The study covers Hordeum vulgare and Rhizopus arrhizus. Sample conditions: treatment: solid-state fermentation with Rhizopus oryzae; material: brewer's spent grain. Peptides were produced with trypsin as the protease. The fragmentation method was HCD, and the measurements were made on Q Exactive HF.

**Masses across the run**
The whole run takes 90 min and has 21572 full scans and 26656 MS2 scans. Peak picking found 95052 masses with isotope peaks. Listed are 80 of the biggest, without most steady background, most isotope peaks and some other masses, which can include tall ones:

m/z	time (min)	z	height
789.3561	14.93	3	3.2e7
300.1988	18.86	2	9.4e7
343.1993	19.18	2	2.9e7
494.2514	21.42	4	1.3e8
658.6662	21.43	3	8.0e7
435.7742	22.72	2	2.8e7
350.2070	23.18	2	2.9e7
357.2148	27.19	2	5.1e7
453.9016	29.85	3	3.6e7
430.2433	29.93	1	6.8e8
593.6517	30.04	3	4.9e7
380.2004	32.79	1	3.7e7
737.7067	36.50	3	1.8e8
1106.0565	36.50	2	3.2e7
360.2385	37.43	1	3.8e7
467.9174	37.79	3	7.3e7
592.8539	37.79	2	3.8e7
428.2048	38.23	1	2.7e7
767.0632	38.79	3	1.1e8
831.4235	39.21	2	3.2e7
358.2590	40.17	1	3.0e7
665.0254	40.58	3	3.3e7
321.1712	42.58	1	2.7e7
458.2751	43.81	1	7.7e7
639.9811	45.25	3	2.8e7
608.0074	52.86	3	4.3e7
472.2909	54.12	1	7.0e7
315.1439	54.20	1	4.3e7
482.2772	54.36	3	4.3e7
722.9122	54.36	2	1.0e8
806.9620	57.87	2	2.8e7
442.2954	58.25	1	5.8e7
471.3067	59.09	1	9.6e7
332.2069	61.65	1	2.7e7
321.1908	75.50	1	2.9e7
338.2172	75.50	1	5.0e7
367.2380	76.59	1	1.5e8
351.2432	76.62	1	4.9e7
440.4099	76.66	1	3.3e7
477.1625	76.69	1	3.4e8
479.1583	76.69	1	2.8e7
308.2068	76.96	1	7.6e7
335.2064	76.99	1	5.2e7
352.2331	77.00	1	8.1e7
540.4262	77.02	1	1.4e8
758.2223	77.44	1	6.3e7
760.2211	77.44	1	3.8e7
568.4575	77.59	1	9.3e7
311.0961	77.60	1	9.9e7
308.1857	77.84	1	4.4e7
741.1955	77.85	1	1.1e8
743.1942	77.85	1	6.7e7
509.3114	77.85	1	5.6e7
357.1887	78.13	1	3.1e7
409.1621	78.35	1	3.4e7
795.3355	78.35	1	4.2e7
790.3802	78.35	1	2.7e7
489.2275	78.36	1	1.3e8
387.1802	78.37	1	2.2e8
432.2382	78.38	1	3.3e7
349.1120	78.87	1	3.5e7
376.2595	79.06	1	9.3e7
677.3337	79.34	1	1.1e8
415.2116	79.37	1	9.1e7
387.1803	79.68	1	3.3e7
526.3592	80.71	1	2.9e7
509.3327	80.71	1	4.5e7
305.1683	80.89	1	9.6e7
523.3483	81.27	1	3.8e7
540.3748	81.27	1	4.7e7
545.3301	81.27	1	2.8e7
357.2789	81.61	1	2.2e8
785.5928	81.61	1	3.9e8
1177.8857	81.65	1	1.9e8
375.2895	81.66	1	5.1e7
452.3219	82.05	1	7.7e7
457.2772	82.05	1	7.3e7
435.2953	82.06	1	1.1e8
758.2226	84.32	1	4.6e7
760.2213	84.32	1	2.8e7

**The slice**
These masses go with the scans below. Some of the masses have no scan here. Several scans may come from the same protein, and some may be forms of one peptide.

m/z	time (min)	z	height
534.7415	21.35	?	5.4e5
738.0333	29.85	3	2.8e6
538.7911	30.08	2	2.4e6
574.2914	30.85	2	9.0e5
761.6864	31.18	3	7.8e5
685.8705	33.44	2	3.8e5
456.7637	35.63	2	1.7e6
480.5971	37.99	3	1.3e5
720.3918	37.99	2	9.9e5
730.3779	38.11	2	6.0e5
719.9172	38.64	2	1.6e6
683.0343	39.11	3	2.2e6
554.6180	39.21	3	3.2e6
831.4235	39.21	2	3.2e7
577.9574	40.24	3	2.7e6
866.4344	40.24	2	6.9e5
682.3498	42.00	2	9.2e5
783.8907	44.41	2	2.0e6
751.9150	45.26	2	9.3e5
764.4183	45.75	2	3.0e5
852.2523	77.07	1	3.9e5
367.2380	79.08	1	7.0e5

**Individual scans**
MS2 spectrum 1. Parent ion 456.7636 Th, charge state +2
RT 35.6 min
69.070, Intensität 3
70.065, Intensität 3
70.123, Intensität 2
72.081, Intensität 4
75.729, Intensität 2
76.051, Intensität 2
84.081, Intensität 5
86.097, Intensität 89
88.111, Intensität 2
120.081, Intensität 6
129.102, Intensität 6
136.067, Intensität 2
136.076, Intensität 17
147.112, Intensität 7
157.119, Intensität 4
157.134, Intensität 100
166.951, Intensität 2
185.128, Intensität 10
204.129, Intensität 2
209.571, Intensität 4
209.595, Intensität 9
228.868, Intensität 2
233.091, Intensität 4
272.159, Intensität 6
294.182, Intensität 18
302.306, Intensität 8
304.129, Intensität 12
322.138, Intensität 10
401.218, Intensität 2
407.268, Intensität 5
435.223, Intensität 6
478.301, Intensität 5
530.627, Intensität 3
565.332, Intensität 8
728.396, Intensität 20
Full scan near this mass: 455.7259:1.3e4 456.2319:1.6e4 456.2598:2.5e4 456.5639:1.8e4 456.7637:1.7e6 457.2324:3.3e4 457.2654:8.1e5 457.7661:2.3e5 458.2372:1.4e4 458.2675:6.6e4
Top candidate: AIYSALFK
How sure: 99%
Source protein: Plectin/eS10 N-terminal domain-containing protein (G6F51_006316, A0A9P6YBD7)
Fragment annotation: y1+ 147.11; y2+ 294.18; y3+ 407.27; y4+ 478.30; y5+ 565.33; y6+ 728.40; b2+ 185.13; b4+ 435.22; y1-H2O+ 129.10; a2+ 157.13; internal-SAL 272.16; internal-YSA-H2O 304.13; internal-YSA 322.14; imm K-NH3 84.08; imm L/I 86.10; imm F 120.08; imm Y 136.08

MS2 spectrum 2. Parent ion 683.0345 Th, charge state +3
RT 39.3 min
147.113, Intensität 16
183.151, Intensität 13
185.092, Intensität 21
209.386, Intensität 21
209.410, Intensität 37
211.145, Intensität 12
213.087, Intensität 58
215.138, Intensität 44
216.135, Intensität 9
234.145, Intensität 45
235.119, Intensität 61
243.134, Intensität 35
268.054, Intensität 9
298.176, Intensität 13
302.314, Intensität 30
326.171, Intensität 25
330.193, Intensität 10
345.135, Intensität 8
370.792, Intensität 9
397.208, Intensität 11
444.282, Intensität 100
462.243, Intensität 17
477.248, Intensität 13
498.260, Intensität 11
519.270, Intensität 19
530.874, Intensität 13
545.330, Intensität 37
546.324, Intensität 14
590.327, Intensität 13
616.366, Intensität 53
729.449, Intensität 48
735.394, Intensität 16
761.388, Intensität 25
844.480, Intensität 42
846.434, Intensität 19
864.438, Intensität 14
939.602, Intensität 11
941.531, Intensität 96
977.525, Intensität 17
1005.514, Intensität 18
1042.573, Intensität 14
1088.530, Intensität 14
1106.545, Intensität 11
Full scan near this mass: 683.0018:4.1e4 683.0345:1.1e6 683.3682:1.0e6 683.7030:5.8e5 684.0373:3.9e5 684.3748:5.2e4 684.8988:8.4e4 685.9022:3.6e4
Top candidate: LEPHINGPFTPDLATPLSK
How sure: 98%
Source protein: Aconitate hydratase, mitochondrial (G6F51_006343, A0A9P6YB70)
Fragment annotation: y1+ 147.11; y2+ 234.15; y4+ 444.28; y5+ 545.33; y6+ 616.37; y7+ 729.45; y8+ 844.48; y9+ 941.53; y10+ 1042.57; b2+ 243.13; b4+ 477.25; b5+ 590.33; b7+ 761.39; b9+ 1005.51; y2-H2O+ 216.14; a2+ 215.14; a9+ 977.53; internal-PL-CO 183.15; internal-PD-CO 185.09; internal-PL 211.15; internal-PD 213.09; internal-PH 235.12; internal-PLS 298.18; internal-PDL 326.17; internal-PDLA 397.21; internal-PHIN 462.24; internal-PHING 519.27

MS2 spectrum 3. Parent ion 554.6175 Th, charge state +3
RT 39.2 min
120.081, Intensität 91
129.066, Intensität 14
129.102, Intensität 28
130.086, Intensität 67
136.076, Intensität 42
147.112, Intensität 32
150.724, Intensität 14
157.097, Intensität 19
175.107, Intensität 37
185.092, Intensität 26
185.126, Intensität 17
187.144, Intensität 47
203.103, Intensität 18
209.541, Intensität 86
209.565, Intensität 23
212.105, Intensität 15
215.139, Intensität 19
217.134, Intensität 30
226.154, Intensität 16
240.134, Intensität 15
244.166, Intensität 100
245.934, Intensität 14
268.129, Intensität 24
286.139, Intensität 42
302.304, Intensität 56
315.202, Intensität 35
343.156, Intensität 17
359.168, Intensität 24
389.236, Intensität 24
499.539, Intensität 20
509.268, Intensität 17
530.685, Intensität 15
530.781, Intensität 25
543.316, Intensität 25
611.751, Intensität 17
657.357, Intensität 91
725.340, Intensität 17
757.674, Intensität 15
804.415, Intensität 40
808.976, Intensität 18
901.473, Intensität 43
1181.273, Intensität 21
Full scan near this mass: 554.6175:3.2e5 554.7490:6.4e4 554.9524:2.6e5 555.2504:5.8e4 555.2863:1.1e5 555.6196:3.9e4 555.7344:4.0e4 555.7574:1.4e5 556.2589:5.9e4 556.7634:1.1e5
Top candidate: TTTLGATDPFNLDAPK
How sure: 99%
Source protein: Uncharacterized protein (G6F64_005779, A0A9P7BSH0)
Fragment annotation: y1+ 147.11; y2+ 244.17; y3+ 315.20; y5+ 543.32; y6+ 657.36; y7+ 804.42; y8+ 901.47; b2+ 203.10; y1-H2O+ 129.10; y1-NH3+ 130.09; y2-H2O+ 226.15; b2-H2O+ 185.09; b3-H2O+ 286.14; a2+ 175.11; internal-GA 129.07; internal-TL-CO 187.14; internal-TL 215.14; imm F 120.08

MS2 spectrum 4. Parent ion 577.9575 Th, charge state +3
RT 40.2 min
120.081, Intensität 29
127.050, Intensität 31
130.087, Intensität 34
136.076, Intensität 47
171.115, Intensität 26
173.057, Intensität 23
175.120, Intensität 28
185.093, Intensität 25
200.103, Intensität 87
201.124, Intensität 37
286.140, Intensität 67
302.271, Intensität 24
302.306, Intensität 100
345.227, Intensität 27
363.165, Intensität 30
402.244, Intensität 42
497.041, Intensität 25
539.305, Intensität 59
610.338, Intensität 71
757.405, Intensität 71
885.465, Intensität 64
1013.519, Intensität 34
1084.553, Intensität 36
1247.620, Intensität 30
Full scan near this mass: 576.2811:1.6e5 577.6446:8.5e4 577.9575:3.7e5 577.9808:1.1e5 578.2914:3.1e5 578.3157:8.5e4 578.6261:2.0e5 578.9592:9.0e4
Top candidate: GDIAQYAQQFAHNLR
How sure: 99%
Source protein: Aconitate hydratase, mitochondrial (G6F51_006343, A0A9P6YB70)
Fragment annotation: y1+ 175.12; y3+ 402.24; y4+ 539.31; y5+ 610.34; y6+ 757.41; y7+ 885.47; y8+ 1013.52; y9+ 1084.55; y10+ 1247.62; b2+ 173.06; b3+ 286.14; internal-AQ 200.10; internal-AQY 363.17; imm F 120.08; imm Y 136.08

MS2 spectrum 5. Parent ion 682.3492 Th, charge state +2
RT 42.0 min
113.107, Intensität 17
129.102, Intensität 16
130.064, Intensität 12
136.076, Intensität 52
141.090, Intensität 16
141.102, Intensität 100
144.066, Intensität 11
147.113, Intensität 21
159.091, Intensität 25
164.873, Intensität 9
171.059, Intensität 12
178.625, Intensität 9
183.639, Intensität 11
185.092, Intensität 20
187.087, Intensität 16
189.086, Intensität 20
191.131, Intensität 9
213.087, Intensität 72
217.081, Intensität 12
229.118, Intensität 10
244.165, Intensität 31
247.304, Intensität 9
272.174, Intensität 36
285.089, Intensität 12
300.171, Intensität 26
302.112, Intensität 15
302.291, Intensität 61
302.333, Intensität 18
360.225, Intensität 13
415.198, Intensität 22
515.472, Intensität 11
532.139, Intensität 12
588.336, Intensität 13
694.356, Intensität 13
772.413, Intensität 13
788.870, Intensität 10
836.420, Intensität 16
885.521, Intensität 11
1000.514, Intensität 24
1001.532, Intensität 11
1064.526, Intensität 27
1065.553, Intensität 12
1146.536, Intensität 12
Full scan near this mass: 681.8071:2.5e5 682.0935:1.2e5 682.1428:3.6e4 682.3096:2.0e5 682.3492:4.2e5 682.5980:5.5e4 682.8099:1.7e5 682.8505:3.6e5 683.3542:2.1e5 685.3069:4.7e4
Top candidate: IWDLTM[Oxidation]DINVK
How sure: 99%
Source protein: Cell division cycle protein 123 (G6F64_003024, A0A9P6XF15)
Fragment annotation: y1+ 147.11; y3+ 360.23; y5+ 588.34; y7+ 836.42; y9+ 1064.53; b2+ 300.17; b3+ 415.20; y1-H2O+ 129.10; a2+ 272.17; imm W 159.09

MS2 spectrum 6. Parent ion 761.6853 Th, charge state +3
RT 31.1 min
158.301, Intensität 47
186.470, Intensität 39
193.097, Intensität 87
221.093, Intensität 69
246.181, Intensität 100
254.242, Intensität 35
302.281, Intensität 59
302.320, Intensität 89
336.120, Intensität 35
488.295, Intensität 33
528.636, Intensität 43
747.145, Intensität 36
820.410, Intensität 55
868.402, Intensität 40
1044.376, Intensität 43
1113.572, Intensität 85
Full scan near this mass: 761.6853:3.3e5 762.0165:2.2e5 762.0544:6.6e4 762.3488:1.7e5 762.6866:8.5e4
Top candidate: GYDAGENTYQAPPVDASSVDVK
How sure: 60%
Source protein: Aconitate hydratase, mitochondrial (G6F51_006343, A0A9P6YB70), if the peptide is right
Fragment annotation: y2+ 246.18; y8+ 820.41; y11+ 1113.57; b2+ 221.09; b3+ 336.12; a2+ 193.10

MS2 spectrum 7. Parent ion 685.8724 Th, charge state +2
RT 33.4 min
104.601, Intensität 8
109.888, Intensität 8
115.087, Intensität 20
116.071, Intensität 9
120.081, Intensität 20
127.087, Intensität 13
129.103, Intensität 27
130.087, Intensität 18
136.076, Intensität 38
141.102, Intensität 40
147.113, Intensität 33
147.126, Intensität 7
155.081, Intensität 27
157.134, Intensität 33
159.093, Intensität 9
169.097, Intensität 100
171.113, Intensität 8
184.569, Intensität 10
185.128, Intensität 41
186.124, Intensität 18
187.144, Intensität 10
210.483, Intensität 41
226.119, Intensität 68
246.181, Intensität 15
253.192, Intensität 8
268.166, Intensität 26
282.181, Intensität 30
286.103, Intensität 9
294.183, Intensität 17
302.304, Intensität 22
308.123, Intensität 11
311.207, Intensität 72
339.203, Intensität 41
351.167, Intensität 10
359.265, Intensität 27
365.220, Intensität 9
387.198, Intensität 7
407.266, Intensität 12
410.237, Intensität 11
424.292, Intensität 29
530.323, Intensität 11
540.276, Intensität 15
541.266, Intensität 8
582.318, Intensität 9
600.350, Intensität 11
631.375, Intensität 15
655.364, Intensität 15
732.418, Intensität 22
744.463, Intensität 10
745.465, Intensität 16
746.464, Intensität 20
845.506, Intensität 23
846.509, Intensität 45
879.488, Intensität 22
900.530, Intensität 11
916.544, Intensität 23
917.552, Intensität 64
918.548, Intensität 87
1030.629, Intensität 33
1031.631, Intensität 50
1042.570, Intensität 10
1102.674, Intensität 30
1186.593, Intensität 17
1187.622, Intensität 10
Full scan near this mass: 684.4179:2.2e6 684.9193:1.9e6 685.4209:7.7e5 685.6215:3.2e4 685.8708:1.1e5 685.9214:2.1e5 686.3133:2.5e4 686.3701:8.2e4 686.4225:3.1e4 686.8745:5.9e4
Top candidate: IASGYFTTGNVLK
How sure: 98%
Source protein: GTP cyclohydrolase II (G6F51_002372, A0A9P6XDH9)
Fragment annotation: y1+ 147.11; y3+ 359.27; y5+ 530.32; y6+ 631.38; y7+ 732.42; y8+ 879.49; y9+ 1042.57; y11+ 1186.59; b2+ 185.13; y1-H2O+ 129.10; y1-NH3+ 130.09; a2+ 157.13; imm F 120.08; imm Y 136.08

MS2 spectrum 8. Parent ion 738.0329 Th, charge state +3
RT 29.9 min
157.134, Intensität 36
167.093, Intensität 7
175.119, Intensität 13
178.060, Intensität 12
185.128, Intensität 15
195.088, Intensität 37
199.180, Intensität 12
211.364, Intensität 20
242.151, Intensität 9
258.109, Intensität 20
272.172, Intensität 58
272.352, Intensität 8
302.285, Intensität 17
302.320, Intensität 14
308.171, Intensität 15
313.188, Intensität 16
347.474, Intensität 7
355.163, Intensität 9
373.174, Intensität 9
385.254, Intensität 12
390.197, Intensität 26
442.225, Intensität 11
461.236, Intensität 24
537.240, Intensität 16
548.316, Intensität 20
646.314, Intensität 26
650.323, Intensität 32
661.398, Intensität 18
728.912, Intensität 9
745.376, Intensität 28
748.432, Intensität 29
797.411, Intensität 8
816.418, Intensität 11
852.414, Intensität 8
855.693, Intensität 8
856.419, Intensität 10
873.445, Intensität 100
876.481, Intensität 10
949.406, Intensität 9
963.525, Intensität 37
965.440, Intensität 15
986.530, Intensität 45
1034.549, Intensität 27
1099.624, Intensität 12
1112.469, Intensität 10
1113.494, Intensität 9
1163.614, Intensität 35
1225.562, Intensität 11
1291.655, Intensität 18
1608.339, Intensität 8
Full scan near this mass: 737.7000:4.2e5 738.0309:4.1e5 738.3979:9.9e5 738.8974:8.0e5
Top candidate: GHLDNISNNM[Oxidation]LIGAVNAANEK selected as M+1
How sure: 99%
Source protein: Aconitate hydratase, mitochondrial (G6F51_006343, A0A9P6YB70)
Fragment annotation: y3+ 390.20; y4+ 461.24; y6+ 646.31; y7+ 745.38; y8+ 816.42; y9+ 873.45; y10+ 986.53; b2+ 195.09; b3+ 308.17; b5+ 537.24; b6+ 650.32; b9+ 965.44; b10+ 1112.47; b11+ 1225.56; y3-NH3+ 373.17; y9-NH3+ 856.42; a2+ 167.09; internal-IGA 242.15

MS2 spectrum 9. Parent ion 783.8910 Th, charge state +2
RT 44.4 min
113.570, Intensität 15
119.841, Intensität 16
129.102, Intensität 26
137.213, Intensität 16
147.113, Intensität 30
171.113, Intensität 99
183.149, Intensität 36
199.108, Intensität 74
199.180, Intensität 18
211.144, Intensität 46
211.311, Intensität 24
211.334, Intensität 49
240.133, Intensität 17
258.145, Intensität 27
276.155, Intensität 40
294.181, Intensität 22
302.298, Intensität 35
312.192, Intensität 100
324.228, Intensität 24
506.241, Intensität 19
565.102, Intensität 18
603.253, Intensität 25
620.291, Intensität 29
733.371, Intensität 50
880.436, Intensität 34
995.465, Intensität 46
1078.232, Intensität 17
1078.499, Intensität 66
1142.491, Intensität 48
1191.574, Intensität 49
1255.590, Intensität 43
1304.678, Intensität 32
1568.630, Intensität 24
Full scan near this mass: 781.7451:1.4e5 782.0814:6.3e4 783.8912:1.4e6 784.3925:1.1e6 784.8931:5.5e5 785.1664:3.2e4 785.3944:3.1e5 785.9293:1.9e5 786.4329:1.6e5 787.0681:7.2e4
Top candidate: TPLLM[Oxidation]DFLNTEEK
How sure: 99%
Source protein: Cell division cycle protein 123 (G6F64_003024, A0A9P6XF15)
Fragment annotation: y1+ 147.11; y2+ 276.16; y4+ 506.24; y5+ 620.29; y6+ 733.37; y7+ 880.44; y8+ 995.47; y9+ 1142.49; y10+ 1255.59; b2+ 199.11; b3+ 312.19; y1-H2O+ 129.10; y2-H2O+ 258.15; y5-NH3+ 603.25; y9-CH4SO+ 1078.50; y11-CH4SO+ 1304.68; b3-H2O+ 294.18; a2+ 171.11; internal-PL-CO 183.15; internal-PL 211.14; internal-PLL 324.23

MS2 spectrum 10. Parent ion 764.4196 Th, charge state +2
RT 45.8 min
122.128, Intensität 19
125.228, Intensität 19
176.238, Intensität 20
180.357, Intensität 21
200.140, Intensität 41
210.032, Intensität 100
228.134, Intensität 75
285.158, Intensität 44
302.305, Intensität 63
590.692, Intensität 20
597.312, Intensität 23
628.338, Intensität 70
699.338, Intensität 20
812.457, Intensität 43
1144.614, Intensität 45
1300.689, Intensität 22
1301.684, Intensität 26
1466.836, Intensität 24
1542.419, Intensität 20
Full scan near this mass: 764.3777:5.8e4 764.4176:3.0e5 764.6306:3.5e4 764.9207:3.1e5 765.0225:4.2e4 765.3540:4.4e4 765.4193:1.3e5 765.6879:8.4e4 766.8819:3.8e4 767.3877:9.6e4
Top candidate: NLGVANFAIPNLER
How sure: 90%
Source protein: NADP-dependent oxidoreductase domain-containing protein (G6F64_003137, A0A9P7BV80)
Fragment annotation: y5+ 628.34; y7+ 812.46; y10+ 1144.61; y12+ 1300.69; b2+ 228.13; b3+ 285.16; b7-NH3+ 699.34; a2+ 200.14; y12+ isotope 1301.68

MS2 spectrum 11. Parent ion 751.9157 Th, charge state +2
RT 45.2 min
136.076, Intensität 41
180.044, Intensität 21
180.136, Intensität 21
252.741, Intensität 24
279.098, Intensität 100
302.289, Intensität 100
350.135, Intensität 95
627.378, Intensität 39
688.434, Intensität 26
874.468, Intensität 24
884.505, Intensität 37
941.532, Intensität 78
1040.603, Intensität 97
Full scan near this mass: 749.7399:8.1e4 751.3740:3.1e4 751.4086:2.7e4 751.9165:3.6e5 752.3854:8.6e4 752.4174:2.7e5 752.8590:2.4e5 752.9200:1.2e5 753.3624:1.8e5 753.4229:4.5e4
Top candidate: YDAIVGSGIPILER
How sure: 90%
Source protein: GTP cyclohydrolase II (G6F51_002372, A0A9P6XDH9)
Fragment annotation: y5+ 627.38; y8+ 884.51; y9+ 941.53; y10+ 1040.60; b2+ 279.10; b3+ 350.14; imm Y 136.08

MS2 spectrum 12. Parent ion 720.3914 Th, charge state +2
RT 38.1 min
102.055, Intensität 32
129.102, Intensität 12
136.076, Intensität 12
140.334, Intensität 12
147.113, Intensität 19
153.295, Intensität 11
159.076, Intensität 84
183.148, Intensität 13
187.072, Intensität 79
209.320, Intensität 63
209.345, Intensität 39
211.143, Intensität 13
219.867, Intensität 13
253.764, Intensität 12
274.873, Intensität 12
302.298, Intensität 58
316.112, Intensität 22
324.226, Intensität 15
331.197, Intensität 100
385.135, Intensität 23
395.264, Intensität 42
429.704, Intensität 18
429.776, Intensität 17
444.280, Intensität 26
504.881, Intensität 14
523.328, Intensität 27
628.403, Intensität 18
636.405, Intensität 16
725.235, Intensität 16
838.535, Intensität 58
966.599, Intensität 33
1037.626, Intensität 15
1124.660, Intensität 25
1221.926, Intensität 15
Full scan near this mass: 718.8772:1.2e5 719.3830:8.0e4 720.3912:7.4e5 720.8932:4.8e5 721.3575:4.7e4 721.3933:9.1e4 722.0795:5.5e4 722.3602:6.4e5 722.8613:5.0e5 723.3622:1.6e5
Top candidate: DAESAGAPILALPSK
How sure: 99%
Source protein: Dienelactone hydrolase domain-containing protein (G6F51_008864, A0A9P7C8B2)
Fragment annotation: y1+ 147.11; y3+ 331.20; y4+ 444.28; y6+ 628.40; y8+ 838.54; y10+ 966.60; y11+ 1037.63; y12+ 1124.66; b2+ 187.07; b3+ 316.11; y1-H2O+ 129.10; b4-H2O+ 385.14; a2+ 159.08; internal-PI-CO 183.15; internal-PI 211.14; internal-PIL 324.23; internal-APIL 395.26; imm E 102.06

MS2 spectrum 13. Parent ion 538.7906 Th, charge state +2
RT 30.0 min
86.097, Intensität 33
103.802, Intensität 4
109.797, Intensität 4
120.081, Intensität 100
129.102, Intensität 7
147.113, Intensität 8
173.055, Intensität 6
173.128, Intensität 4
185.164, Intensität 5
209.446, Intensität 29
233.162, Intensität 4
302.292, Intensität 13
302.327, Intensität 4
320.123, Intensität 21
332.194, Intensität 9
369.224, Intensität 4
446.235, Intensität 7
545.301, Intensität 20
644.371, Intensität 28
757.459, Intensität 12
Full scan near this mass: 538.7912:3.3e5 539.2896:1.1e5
Top candidate: DGFLVVNGQK
How sure: 99%
Source protein: Glyceraldehyde-3-phosphate dehydrogenase (G6F51_007927, A0A9P7C929)
Fragment annotation: y1+ 147.11; y3+ 332.19; y4+ 446.24; y5+ 545.30; y6+ 644.37; y7+ 757.46; b2+ 173.06; b3+ 320.12; y1-H2O+ 129.10; imm L/I 86.10; imm F 120.08

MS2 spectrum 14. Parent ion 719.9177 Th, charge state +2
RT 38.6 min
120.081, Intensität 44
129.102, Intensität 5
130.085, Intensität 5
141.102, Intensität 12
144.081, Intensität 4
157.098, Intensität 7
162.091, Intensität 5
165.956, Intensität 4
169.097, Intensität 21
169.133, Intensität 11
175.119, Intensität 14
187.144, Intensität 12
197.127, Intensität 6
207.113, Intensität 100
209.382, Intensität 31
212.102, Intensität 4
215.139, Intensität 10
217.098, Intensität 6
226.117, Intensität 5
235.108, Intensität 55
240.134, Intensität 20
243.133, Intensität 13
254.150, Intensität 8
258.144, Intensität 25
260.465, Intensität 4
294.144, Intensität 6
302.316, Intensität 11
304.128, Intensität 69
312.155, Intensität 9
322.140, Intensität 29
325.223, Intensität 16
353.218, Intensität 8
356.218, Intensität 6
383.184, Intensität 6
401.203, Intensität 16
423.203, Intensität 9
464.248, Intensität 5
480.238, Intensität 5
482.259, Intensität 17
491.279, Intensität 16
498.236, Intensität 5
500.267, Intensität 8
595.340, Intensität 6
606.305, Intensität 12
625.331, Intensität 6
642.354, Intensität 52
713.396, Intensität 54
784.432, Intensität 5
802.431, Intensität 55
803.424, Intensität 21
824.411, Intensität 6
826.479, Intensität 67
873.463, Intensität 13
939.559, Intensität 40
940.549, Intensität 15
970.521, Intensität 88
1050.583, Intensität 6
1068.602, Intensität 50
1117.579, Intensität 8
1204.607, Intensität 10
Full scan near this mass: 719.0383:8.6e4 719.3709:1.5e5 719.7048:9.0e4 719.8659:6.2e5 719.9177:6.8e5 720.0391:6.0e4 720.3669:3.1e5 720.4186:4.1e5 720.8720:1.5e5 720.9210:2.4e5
Top candidate: VGTIEIIAPQIER
How sure: 99%
Source protein: Dienelactone hydrolase domain-containing protein (G6F51_008864, A0A9P7C8B2)
Fragment annotation: y1+ 175.12; y5+ 642.35; y6+ 713.40; y7+ 826.48; y8+ 939.56; y9+ 1068.60; b2+ 157.10; b3+ 258.14; b5+ 500.27; y5-NH3+ 625.33; y9-H2O+ 1050.58; b3-H2O+ 240.13; b4-H2O+ 353.22; b5-H2O+ 482.26; b6-H2O+ 595.34; a2+ 129.10; internal-IEI 356.22; internal-GTIE 401.20

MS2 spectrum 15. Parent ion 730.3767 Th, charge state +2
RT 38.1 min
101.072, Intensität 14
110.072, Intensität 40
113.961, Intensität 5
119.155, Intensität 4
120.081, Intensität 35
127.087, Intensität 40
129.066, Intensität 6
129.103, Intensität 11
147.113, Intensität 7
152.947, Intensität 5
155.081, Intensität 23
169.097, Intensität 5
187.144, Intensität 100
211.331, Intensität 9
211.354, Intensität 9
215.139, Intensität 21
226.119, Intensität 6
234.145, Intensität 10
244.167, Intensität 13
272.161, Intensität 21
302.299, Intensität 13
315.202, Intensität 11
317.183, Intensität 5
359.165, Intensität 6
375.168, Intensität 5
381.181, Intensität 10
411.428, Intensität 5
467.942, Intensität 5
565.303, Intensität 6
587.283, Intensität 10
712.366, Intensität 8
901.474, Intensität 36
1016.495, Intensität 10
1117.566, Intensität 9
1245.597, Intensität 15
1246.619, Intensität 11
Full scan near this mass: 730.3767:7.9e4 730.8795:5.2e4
Compared with scan 3, the neutral mass is about 202.09 Da lighter. Recurring here: scan 3's y1+, y2+, y3+ and y8+.
Top candidate: TLGATDPFNLDAPK
How sure: 99%
Source protein: Uncharacterized protein (G6F64_005779, A0A9P7BSH0)
Fragment annotation: y1+ 147.11; y2+ 244.17; y3+ 315.20; y8+ 901.47; y9+ 1016.50; y10+ 1117.57; y12+ 1245.60; b2+ 215.14; b3+ 272.16; y1-H2O+ 129.10; a2+ 187.14; internal-GA-CO 101.07; internal-GA 129.07; internal-AP 169.10; internal-PFNLD 587.28; imm F 120.08

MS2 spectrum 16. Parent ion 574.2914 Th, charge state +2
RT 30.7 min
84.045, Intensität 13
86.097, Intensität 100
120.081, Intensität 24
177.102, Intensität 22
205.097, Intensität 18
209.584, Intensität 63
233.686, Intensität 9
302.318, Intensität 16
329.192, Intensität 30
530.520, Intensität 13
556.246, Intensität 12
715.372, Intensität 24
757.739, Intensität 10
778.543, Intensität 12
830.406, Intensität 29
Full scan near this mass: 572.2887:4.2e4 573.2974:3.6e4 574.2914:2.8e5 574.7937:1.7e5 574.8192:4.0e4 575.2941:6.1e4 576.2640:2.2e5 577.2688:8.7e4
Top candidate: GFIDSEGIPGR
How sure: 90%
Source protein: Zn-dependent exopeptidase (G6F51_005638, A0A9P6YDE9)
Fragment annotation: y3+ 329.19; y7+ 715.37; y8+ 830.41; b2+ 205.10; a2+ 177.10; imm E-H2O 84.05; imm L/I 86.10; imm F 120.08

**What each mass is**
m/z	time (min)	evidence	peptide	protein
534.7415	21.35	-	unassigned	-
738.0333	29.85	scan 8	GHLDNISNNM[Oxidation]LIGAVNAANEK selected as M+1	Aconitate hydratase, mitochondrial (A0A9P6YB70)
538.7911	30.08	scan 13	DGFLVVNGQK	Glyceraldehyde-3-phosphate dehydrogenase (A0A9P7C929)
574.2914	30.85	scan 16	GFIDSEGIPGR	Zn-dependent exopeptidase (A0A9P6YDE9)
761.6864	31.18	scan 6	GYDAGENTYQAPPVDASSVDVK (uncertain)	Aconitate hydratase, mitochondrial (A0A9P6YB70), if the peptide is right
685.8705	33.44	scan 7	IASGYFTTGNVLK	GTP cyclohydrolase II (A0A9P6XDH9)
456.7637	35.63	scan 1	AIYSALFK	Plectin/eS10 N-terminal domain-containing protein (A0A9P6YBD7)
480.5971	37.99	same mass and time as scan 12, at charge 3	DAESAGAPILALPSK	Dienelactone hydrolase domain-containing protein (A0A9P7C8B2)
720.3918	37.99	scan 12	DAESAGAPILALPSK	Dienelactone hydrolase domain-containing protein (A0A9P7C8B2)
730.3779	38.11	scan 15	TLGATDPFNLDAPK	Uncharacterized protein (A0A9P7BSH0)
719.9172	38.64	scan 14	VGTIEIIAPQIER	Dienelactone hydrolase domain-containing protein (A0A9P7C8B2)
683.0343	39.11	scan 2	LEPHINGPFTPDLATPLSK	Aconitate hydratase, mitochondrial (A0A9P6YB70)
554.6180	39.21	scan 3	TTTLGATDPFNLDAPK	Uncharacterized protein (A0A9P7BSH0)
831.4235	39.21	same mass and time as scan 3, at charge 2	TTTLGATDPFNLDAPK	Uncharacterized protein (A0A9P7BSH0)
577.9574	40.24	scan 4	GDIAQYAQQFAHNLR	Aconitate hydratase, mitochondrial (A0A9P6YB70)
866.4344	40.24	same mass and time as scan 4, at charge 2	GDIAQYAQQFAHNLR	Aconitate hydratase, mitochondrial (A0A9P6YB70)
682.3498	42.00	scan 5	IWDLTM[Oxidation]DINVK	Cell division cycle protein 123 (A0A9P6XF15)
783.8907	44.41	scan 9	TPLLM[Oxidation]DFLNTEEK	Cell division cycle protein 123 (A0A9P6XF15)
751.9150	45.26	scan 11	YDAIVGSGIPILER	GTP cyclohydrolase II (A0A9P6XDH9)
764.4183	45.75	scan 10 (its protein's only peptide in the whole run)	NLGVANFAIPNLER	NADP-dependent oxidoreductase domain-containing protein (A0A9P7BV80) (rests on one peptide)
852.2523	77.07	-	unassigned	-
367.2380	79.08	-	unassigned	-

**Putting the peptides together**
- Scans 2, 4 and 8: 3 peptides of Aconitate hydratase, mitochondrial (G6F51_006343, A0A9P6YB70). These scans cover residues 320-334, 352-370 and 615-635 of its 786 residues. Scan 6 may belong here too.
- Scans 3 and 15: 2 peptides of Uncharacterized protein (G6F64_005779, A0A9P7BSH0). These scans cover residues 87-102 of its 139 residues.
- Scans 5 and 9: 2 peptides of Cell division cycle protein 123 (G6F64_003024, A0A9P6XF15). These scans cover residues 111-121 and 196-208 of its 573 residues.
- Scans 7 and 11: 2 peptides of GTP cyclohydrolase II (G6F51_002372, A0A9P6XDH9). These scans cover residues 423-436 and 456-468 of its 485 residues.
- Scans 12 and 14: 2 peptides of Dienelactone hydrolase domain-containing protein (G6F51_008864, A0A9P7C8B2). These scans cover residues 99-111 and 161-175 of its 243 residues.